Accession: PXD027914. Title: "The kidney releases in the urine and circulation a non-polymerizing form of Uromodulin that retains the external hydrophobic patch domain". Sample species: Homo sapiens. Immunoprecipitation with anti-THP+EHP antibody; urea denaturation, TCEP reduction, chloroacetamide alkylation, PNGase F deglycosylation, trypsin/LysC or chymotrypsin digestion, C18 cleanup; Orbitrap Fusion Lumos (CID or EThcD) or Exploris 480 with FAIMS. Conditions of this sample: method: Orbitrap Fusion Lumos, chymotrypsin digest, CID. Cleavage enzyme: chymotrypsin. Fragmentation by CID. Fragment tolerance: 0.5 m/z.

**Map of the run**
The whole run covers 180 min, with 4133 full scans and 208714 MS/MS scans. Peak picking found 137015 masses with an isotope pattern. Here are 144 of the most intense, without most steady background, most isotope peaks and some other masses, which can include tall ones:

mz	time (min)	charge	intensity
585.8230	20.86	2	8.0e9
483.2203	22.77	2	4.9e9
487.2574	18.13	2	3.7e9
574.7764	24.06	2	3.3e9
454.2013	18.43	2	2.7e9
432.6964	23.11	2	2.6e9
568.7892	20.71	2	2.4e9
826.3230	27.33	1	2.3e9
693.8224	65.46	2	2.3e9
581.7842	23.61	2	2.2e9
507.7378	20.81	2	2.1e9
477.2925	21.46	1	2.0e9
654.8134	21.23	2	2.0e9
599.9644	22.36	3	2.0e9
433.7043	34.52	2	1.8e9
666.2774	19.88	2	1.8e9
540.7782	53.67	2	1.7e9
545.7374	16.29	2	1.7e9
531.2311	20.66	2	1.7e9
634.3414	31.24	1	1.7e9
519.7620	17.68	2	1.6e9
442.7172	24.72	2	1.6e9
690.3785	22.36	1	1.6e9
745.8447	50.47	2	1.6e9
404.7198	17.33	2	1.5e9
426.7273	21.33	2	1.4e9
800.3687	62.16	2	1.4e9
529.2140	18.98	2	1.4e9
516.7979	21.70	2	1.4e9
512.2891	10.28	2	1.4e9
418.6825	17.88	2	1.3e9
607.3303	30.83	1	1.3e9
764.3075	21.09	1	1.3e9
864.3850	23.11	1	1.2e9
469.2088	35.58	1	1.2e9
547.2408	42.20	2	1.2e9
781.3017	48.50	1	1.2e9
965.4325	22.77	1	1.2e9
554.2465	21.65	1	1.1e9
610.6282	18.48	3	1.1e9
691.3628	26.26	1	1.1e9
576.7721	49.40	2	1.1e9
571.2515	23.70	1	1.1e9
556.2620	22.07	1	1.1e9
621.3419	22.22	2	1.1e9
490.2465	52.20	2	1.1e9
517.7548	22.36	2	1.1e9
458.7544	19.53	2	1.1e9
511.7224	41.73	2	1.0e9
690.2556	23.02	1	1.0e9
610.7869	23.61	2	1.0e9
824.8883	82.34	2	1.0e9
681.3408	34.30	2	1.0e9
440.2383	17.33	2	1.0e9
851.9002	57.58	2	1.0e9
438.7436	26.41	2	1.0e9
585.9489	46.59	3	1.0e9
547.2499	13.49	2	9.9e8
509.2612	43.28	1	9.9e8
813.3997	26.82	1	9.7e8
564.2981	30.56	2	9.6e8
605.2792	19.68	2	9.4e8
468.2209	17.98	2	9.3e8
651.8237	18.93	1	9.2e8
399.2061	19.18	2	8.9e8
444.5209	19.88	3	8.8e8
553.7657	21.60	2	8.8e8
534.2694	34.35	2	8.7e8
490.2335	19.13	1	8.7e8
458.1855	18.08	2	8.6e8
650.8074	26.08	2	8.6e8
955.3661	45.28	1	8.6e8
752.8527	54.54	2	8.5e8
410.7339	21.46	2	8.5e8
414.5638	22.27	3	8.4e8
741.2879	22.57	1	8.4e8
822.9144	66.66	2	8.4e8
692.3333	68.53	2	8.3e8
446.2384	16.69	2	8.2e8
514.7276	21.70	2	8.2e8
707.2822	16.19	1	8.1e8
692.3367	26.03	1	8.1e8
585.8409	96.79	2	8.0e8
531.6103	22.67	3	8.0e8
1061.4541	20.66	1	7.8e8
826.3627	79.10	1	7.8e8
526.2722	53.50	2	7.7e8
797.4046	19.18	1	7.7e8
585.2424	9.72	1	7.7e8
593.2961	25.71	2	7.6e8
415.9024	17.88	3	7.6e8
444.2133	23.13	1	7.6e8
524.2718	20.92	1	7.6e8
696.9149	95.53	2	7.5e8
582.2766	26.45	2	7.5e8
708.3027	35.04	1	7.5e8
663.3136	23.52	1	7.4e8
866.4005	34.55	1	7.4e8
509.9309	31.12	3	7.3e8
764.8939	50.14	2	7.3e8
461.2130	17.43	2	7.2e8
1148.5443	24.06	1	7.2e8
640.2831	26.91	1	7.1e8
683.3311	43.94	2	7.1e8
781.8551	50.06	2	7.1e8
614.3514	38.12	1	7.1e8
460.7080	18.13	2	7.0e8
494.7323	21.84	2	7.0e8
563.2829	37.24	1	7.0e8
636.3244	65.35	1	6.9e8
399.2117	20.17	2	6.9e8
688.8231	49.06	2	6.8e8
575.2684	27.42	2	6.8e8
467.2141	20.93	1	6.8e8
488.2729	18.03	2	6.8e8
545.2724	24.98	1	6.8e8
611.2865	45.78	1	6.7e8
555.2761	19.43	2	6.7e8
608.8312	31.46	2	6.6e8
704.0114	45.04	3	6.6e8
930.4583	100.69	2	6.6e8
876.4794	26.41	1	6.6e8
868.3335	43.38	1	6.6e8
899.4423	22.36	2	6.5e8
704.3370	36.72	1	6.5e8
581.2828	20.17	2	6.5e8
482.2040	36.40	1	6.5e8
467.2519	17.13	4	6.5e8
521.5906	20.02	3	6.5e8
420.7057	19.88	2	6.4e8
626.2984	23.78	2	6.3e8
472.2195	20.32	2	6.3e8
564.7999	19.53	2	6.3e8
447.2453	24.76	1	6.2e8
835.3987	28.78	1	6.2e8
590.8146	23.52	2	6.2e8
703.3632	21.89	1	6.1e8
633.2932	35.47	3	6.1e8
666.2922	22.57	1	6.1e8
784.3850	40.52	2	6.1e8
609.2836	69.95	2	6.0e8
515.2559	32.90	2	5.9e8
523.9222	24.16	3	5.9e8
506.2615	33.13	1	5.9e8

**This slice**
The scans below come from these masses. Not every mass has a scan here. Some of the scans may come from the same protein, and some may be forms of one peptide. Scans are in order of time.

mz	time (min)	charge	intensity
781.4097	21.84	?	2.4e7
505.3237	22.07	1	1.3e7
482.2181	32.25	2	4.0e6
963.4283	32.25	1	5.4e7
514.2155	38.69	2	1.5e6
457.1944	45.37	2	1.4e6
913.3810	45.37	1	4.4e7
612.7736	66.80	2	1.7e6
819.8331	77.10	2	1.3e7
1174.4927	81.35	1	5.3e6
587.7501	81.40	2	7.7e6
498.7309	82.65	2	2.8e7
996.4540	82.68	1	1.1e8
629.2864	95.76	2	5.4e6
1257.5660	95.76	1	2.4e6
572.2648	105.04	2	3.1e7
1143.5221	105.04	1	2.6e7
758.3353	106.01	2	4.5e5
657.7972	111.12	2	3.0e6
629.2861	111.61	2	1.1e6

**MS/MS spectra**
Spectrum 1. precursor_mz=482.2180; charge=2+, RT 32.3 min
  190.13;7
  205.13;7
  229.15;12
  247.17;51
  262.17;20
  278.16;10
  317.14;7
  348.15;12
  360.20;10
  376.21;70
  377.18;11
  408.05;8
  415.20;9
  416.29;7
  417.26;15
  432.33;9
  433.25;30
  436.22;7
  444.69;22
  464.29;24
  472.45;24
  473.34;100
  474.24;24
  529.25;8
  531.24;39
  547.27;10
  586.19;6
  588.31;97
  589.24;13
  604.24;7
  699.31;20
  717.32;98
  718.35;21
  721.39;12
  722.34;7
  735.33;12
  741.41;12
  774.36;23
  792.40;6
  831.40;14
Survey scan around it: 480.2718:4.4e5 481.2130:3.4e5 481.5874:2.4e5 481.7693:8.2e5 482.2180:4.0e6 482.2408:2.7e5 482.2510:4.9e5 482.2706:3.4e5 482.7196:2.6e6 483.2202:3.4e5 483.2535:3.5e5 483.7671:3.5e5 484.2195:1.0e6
Candidate sequences:
- GGGGFGGGGIGGGG	99%
Annotated peaks:
  190.13 y3
  229.15 b4
  247.17 y4
  348.15 a5
  360.20 y5
  376.21 b5
  377.18 b5 iso1
  415.20 b6-H2O
  417.26 y6
  433.25 b6
  473.34 precursor-H2O(2+)
  474.24 y7
  529.25 b8-H2O
  531.24 y8
  547.27 b8
  586.19 b9-H2O
  588.31 y9
  589.24 y9 iso1
  604.24 b9
  699.31 b10-H2O
  717.32 b10
  718.35 b10 iso1
  735.33 y10
  774.36 b11
  792.40 y11
  831.40 b12

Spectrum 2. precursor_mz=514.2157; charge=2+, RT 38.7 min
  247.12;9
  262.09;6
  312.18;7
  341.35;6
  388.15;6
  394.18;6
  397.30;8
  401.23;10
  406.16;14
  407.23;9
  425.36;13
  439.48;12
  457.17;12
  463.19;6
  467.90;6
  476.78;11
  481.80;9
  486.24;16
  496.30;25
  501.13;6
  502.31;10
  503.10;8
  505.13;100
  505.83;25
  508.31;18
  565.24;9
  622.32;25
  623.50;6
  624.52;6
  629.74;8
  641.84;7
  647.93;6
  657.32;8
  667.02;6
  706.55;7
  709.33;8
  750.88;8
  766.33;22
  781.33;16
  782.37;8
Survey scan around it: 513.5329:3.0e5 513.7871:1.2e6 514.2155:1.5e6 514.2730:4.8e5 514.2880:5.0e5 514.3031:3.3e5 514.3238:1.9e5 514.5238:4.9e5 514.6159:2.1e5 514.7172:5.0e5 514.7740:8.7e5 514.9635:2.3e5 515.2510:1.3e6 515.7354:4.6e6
Candidate sequences:
- GGGSFGGGGFGGGG	75%
- GGFGSGGGGFGGGG	15%
The evidence is split between these peptides.
Annotated peaks (best match):
  247.12 y4
  388.15 b5-H2O
  394.18 y5
  406.16 b5
  463.19 b6
  502.31 b7-H2O
  505.13 precursor-H2O(2+)
  508.31 y7
  565.24 y8
  622.32 y9
  623.50 y9 iso1
  781.33 b10
  782.37 b10 iso1

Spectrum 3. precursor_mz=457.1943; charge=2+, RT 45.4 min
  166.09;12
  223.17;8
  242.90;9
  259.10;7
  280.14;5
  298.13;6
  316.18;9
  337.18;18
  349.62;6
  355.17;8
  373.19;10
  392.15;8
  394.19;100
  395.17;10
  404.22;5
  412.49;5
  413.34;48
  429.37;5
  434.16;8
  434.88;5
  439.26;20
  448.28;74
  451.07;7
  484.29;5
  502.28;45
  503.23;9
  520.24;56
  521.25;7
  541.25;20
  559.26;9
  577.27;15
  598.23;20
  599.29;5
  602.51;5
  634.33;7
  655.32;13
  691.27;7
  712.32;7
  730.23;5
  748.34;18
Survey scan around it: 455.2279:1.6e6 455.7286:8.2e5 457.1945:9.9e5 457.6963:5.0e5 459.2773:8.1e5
Candidate sequences:
- GSGGGGFGGGGF	99%
Annotated peaks:
  166.09 y1
  223.17 y2
  259.10 b4
  280.14 y3
  298.13 b5-H2O
  316.18 b5
  337.18 y4
  355.17 b6-H2O
  373.19 b6
  394.19 y5
  395.17 y5 iso1
  448.28 precursor-H2O(2+)
  502.28 b7-H2O
  503.23 b7-H2O iso1
  520.24 b7
  521.25 b7 iso1
  541.25 y6
  559.26 b8-H2O
  577.27 b8
  598.23 y7
  599.29 y7 iso1
  634.33 b9
  655.32 y8
  691.27 b10
  712.32 y9
  730.23 b11-H2O
  748.34 b11

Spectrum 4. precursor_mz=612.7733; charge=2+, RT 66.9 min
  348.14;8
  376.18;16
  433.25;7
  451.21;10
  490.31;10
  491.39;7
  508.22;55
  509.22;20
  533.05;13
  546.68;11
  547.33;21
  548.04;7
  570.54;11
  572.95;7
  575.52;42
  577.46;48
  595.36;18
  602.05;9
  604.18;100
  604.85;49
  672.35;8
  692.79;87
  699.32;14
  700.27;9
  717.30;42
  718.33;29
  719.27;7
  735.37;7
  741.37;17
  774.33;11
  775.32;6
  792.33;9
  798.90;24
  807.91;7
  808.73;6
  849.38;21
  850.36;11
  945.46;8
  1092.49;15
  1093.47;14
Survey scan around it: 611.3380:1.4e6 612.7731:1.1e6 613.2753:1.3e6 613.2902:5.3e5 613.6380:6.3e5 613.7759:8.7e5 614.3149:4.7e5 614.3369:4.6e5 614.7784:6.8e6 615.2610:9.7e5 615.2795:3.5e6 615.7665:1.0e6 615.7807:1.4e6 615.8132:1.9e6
Against scan 1, this peptide measures about 261.11 Da heavier. The peaks in common include that scan's b5, b8, b10 and b11. Moved by the same mass: scan 1's b12 to 1092.49 (b15 here), y3 to 451.21 (y6 here), y4 to 508.22 (y7 here), y7 to 735.37 (y10 here), y8 to 792.33 (y11 here).
Candidate sequences:
- GGGGFGGGGIGGGGFGG	99%
Annotated peaks:
  348.14 a5
  376.18 b5
  451.21 y6
  508.22 y7
  509.22 y7 iso1
  547.33 b8
  699.32 b10-H2O
  717.30 b10
  735.37 y10
  774.33 b11
  775.32 b11 iso1
  792.33 y11
  849.38 y12
  850.36 y12 iso1
  945.46 b14
  1092.49 b15

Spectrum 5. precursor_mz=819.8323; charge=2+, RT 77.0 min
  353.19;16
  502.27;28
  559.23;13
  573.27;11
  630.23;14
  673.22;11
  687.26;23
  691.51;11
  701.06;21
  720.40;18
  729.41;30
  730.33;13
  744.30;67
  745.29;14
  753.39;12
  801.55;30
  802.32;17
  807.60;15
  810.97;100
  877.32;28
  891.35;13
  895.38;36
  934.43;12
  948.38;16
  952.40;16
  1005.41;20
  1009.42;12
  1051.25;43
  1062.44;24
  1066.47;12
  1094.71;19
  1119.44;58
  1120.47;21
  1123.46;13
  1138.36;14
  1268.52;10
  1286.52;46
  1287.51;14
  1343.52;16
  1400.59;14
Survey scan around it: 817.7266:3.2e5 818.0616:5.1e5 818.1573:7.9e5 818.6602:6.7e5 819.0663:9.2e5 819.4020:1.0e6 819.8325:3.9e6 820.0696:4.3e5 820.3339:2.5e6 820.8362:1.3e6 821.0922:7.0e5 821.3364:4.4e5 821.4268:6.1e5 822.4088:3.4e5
Compared with scan 3, the neutral mass is about 725.28 Da heavier. Moved by the same mass: that scan's y1 to 891.35 (y10 here), y2 to 948.38 (y11 here), y3 to 1005.41 (y12 here), y4 to 1062.44 (y13 here), y5 to 1119.44 (y14 here).
Candidate sequences:
- GSGGGGFGGGGFGGGGYGGGY	99%
Annotated peaks:
  353.19 y4
  502.27 b7-H2O
  559.23 b8-H2O
  573.27 y6
  630.23 y7
  673.22 b10-H2O
  687.26 y8
  744.30 y9
  745.29 y9 iso1
  810.97 precursor-H2O(2+)
  877.32 b12-H2O
  891.35 y10
  895.38 b12
  934.43 b13-H2O
  948.38 y11
  952.40 b13
  1005.41 y12
  1009.42 b14
  1062.44 y13
  1066.47 b15
  1119.44 y14
  1120.47 y14 iso1
  1123.46 b16
  1268.52 b17-H2O
  1286.52 b17
  1287.51 b17 iso1
  1343.52 b18
  1400.59 b19

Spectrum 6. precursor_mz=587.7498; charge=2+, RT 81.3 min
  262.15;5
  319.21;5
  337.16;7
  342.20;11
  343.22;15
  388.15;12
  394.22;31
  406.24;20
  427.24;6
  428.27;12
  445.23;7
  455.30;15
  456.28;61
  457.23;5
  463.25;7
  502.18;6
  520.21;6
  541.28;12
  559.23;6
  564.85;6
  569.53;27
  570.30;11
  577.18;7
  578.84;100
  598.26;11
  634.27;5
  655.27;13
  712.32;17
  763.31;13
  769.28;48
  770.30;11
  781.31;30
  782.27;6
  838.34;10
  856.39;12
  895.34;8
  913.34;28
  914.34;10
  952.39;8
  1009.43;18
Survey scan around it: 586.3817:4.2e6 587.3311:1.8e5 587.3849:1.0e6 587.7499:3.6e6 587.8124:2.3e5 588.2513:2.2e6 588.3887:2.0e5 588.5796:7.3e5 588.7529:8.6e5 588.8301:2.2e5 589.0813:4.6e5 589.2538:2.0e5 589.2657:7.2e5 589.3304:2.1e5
Relative to scan 3, this peptide measures about 261.11 Da heavier. The peaks in common include scan 3's y4, y5, y6, y7, y8 and y9. Shifted by that mass: scan 3's b4 to 520.21 (b7 here), b5 to 577.18 (b8 here), b6 to 634.27 (b9 here), b7 to 781.31 (b10 here), b8 to 838.34 (b11 here).
Candidate sequences:
- GGFGSGGGGFGGGGF	90%
- GGGSFGGGGFGGGGF	10%
The evidence is split between these peptides.
Annotated peaks (best match):
  337.16 y4
  388.15 b5-H2O
  394.22 y5
  406.24 b5
  445.23 b6-H2O
  463.25 b6
  502.18 b7-H2O
  520.21 b7
  541.28 y6
  559.23 b8-H2O
  577.18 b8
  578.84 precursor-H2O(2+)
  598.26 y7
  634.27 b9
  655.27 y8
  712.32 y9
  763.31 b10-H2O
  769.28 y10
  770.30 y10 iso1
  781.31 b10
  782.27 b10 iso1
  838.34 b11
  856.39 y11
  913.34 y12
  914.34 y12 iso1
  952.39 b13
  1009.43 b14

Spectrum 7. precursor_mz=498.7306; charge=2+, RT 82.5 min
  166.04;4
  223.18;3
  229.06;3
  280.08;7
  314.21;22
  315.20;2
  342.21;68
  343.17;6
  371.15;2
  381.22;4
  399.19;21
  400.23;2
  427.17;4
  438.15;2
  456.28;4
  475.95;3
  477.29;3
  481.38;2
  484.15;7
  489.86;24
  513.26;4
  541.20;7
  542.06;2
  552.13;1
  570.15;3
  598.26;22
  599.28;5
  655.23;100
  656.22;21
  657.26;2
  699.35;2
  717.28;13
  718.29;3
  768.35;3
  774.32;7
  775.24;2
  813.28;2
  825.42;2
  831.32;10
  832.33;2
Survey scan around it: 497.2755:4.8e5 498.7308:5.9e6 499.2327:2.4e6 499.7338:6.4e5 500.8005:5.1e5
Candidate sequences:
- GGGGIGGGGFGGF	99%
Annotated peaks:
  166.04 y1
  223.18 y2
  229.06 b4
  280.08 y3
  314.21 a5
  342.21 b5
  371.15 a6
  381.22 b6-H2O
  399.19 b6
  400.23 b6 iso1
  427.17 y4
  438.15 b7-H2O
  456.28 b7
  484.15 y5
  489.86 precursor-H2O(2+)
  513.26 b8
  541.20 y6
  542.06 y6 iso1
  570.15 b9
  598.26 y7
  599.28 y7 iso1
  655.23 y8
  656.22 y8 iso1
  699.35 b10-H2O
  717.28 b10
  718.29 b10 iso1
  768.35 y9
  774.32 b11
  775.24 b11 iso1
  813.28 b12-H2O
  825.42 y10
  831.32 b12
  832.33 b12 iso1

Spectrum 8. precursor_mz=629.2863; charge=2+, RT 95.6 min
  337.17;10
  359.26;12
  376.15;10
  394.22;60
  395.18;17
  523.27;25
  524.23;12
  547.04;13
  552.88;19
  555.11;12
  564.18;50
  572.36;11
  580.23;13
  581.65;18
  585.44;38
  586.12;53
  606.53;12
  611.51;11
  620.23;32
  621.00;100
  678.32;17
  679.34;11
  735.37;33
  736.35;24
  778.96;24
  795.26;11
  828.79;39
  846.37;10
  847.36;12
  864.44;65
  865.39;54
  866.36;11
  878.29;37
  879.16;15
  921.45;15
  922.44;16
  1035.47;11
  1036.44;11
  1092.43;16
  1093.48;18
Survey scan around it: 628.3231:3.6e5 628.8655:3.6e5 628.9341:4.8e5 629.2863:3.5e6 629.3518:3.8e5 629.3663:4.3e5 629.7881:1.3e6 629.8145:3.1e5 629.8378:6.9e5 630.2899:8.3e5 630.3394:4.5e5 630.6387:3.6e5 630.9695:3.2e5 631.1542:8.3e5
Candidate sequences:
- FGGGGFGGGGIGGGGF	99%
Annotated peaks:
  337.17 y4
  376.15 b5
  394.22 y5
  395.18 y5 iso1
  523.27 b6
  564.18 y7
  580.23 b7
  620.23 precursor-H2O(2+)
  678.32 y9
  735.37 y10
  846.37 b11-H2O
  864.44 b11
  921.45 b12
  1035.47 b14
  1092.43 b15

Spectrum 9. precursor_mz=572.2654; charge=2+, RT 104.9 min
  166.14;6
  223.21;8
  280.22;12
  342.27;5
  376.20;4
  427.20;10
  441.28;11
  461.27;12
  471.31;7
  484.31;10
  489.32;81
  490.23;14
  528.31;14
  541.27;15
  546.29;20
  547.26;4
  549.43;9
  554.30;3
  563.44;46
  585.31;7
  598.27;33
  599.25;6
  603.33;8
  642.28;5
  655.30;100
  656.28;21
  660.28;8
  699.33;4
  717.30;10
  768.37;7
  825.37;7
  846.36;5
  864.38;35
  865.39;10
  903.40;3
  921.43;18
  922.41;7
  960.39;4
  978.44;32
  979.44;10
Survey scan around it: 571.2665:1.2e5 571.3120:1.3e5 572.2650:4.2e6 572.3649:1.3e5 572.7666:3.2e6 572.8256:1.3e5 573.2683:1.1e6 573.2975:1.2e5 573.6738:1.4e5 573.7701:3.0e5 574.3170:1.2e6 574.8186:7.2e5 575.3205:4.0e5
Against scan 7, the neutral mass is about 147.07 Da heavier. The peaks in common include scan 7's y3, y4, y5, y6, y7, y8, y9 and y10. Shifted by that mass: scan 7's b4 to 376.20 (b5 here), b5 to 489.32 (b6 here), b6 to 546.29 (b7 here), b7 to 603.33 (b8 here), b8 to 660.28 (b9 here).
Candidate sequences:
- FGGGGIGGGGFGGF	99%
Annotated peaks:
  166.14 y1
  223.21 y2
  280.22 y3
  376.20 b5
  427.20 y4
  461.27 a6
  471.31 b6-H2O
  484.31 y5
  489.32 b6
  490.23 b6 iso1
  528.31 b7-H2O
  541.27 y6
  546.29 b7
  547.26 b7 iso1
  563.44 precursor-H2O(2+)
  585.31 b8-H2O
  598.27 y7
  599.25 y7 iso1
  603.33 b8
  642.28 b9-H2O
  655.30 y8
  656.28 y8 iso1
  660.28 b9
  699.33 b10-H2O
  717.30 b10
  768.37 y9
  825.37 y10
  846.36 b11-H2O
  864.38 b11
  865.39 b11 iso1
  903.40 b12-H2O
  921.43 b12
  922.41 b12 iso1
  960.39 b13-H2O
  978.44 b13
  979.44 b13 iso1

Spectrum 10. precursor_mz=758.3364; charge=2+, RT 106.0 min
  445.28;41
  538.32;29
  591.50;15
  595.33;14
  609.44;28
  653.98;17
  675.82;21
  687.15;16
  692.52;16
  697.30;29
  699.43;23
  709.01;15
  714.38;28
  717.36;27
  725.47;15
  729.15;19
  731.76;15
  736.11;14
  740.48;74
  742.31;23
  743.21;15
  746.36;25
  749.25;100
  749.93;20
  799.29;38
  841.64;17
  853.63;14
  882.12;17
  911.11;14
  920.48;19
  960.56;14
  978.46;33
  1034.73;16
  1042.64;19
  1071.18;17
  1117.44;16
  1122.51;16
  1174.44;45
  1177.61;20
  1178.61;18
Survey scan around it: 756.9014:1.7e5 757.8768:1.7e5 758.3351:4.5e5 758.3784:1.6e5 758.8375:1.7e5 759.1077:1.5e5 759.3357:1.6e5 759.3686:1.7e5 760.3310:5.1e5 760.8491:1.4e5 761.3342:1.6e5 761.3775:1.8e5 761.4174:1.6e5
Against scan 7, the neutral mass is about 519.21 Da heavier. The peaks in common include scan 7's b10. Moved by the same mass: that scan's y2 to 742.31 (y9 here), y3 to 799.29 (y10 here), y7 to 1117.44 (y14 here), y8 to 1174.44 (y15 here).
Candidate sequences:
- GGGGIGGGGFGGFGSGGGGF	90%
Annotated peaks:
  538.32 y7
  717.36 b10
  742.31 y9
  746.36 a11
  749.25 precursor-H2O(2+)
  799.29 y10
  978.46 b13
  1117.44 y14
  1122.51 b15
  1174.44 y15

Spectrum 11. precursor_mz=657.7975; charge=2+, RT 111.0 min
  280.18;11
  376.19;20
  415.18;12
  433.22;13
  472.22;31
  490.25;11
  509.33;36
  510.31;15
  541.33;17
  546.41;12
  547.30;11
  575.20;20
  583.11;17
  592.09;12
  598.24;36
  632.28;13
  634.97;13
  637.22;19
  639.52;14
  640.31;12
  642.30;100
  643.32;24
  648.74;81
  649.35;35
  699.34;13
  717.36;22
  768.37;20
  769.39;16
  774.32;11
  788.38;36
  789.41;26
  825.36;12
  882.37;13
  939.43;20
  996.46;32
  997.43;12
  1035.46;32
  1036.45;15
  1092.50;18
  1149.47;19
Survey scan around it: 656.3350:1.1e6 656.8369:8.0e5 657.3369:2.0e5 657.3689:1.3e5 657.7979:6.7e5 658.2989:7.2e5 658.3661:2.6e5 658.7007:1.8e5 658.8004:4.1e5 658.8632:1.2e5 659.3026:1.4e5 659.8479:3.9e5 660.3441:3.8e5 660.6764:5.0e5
Relative to scan 9, the neutral mass is about 171.06 Da heavier. Shared peaks include that scan's y3, y6, y7, y9 and y10. Moved by the same mass: scan 9's b7 to 717.36 (b10 here), b8 to 774.32 (b11 here), b11 to 1035.46 (b14 here), b12 to 1092.50 (b15 here), b13 to 1149.47 (b16 here).
Candidate sequences:
- GGGFGGGGIGGGGFGGF	99%
Annotated peaks:
  280.18 y3
  376.19 b5
  415.18 b6-H2O
  433.22 b6
  472.22 b7-H2O
  490.25 b7
  541.33 y6
  598.24 y7
  632.28 a9
  642.30 b9-H2O
  643.32 b9-H2O iso1
  648.74 precursor-H2O(2+)
  699.34 b10-H2O
  717.36 b10
  768.37 y9
  774.32 b11
  825.36 y10
  882.37 y11
  939.43 y12
  996.46 y13
  997.43 y13 iso1
  1035.46 b14
  1036.45 b14 iso1
  1092.50 b15
  1149.47 b16

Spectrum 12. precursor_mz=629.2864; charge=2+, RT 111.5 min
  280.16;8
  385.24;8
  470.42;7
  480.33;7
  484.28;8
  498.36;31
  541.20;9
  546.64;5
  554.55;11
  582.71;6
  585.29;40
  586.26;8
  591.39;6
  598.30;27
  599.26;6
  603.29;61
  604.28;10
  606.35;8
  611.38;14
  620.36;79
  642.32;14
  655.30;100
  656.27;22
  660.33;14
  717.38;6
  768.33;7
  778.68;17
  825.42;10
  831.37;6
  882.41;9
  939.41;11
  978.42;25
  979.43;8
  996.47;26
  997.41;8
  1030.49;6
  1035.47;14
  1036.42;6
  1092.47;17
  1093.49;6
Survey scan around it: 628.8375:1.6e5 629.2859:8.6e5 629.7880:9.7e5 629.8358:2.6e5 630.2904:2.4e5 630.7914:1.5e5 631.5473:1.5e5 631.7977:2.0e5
Relative to scan 11, the neutral mass is about 57.02 Da lighter. Shared peaks include scan 11's y3, y6, y7, y9, y10, y11, y12 and y13. Shifted by that mass: scan 11's b10 to 660.33 (b9 here), b11 to 717.38 (b10 here), b14 to 978.42 (b13 here), b15 to 1035.47 (b14 here), b16 to 1092.47 (b15 here).
Candidate sequences:
- GGFGGGGIGGGGFGGF	99%
Annotated peaks:
  280.16 y3
  484.28 y5
  541.20 y6
  585.29 b8-H2O
  586.26 b8-H2O iso1
  598.30 y7
  599.26 y7 iso1
  603.29 b8
  604.28 b8 iso1
  620.36 precursor-H2O(2+)
  642.32 b9-H2O
  655.30 y8
  656.27 y8 iso1
  660.33 b9
  717.38 b10
  768.33 y9
  825.42 y10
  831.37 b12
  882.41 y11
  939.41 y12
  978.42 b13
  979.43 b13 iso1
  996.47 y13
  997.41 y13 iso1
  1035.47 b14
  1036.42 b14 iso1
  1092.47 b15
  1093.49 b15 iso1

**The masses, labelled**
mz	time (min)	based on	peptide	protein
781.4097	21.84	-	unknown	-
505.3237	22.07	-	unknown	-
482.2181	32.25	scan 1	GGGGFGGGGIGGGG	KRT1 (or a close relative), a contaminant
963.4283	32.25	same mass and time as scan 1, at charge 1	GGGGFGGGGIGGGG	KRT1 (or a close relative), a contaminant
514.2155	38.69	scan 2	GGGSFGGGGFGGGG (uncertain)	-
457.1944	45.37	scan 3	GSGGGGFGGGGF	KRT1 (or a close relative), a contaminant
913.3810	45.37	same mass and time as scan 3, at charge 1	GSGGGGFGGGGF	KRT1 (or a close relative), a contaminant
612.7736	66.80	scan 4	GGGGFGGGGIGGGGFGG	KRT1 (or a close relative), a contaminant
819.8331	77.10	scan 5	GSGGGGFGGGGFGGGGYGGGY	KRT1 (or a close relative), a contaminant
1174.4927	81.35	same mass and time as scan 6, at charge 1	GGFGSGGGGFGGGGF	KRT1 (or a close relative), a contaminant
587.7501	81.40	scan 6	GGFGSGGGGFGGGGF	KRT1 (or a close relative), a contaminant
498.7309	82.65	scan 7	GGGGIGGGGFGGF	KRT1 (or a close relative), a contaminant
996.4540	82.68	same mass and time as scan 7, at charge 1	GGGGIGGGGFGGF	KRT1 (or a close relative), a contaminant
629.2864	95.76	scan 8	FGGGGFGGGGIGGGGF	KRT1 (or a close relative), a contaminant
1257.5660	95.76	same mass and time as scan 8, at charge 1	FGGGGFGGGGIGGGGF	KRT1 (or a close relative), a contaminant
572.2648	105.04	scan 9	FGGGGIGGGGFGGF	KRT1 (or a close relative), a contaminant
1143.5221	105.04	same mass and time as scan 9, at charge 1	FGGGGIGGGGFGGF	KRT1 (or a close relative), a contaminant
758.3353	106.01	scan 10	GGGGIGGGGFGGFGSGGGGF	KRT1 (or a close relative), a contaminant
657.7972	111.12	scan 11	GGGFGGGGIGGGGFGGF	KRT1 (or a close relative), a contaminant
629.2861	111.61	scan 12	GGFGGGGIGGGGFGGF	KRT1 (or a close relative), a contaminant

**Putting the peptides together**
- Scans 1, 3, 4, 5, 6, 7, 8, 9, 10, 11 and 12: 11 peptides of Keratin, type II cytoskeletal 1 (KRT1, P04264), a common contaminant. These scans cover residues 104-143 of its 644 residues.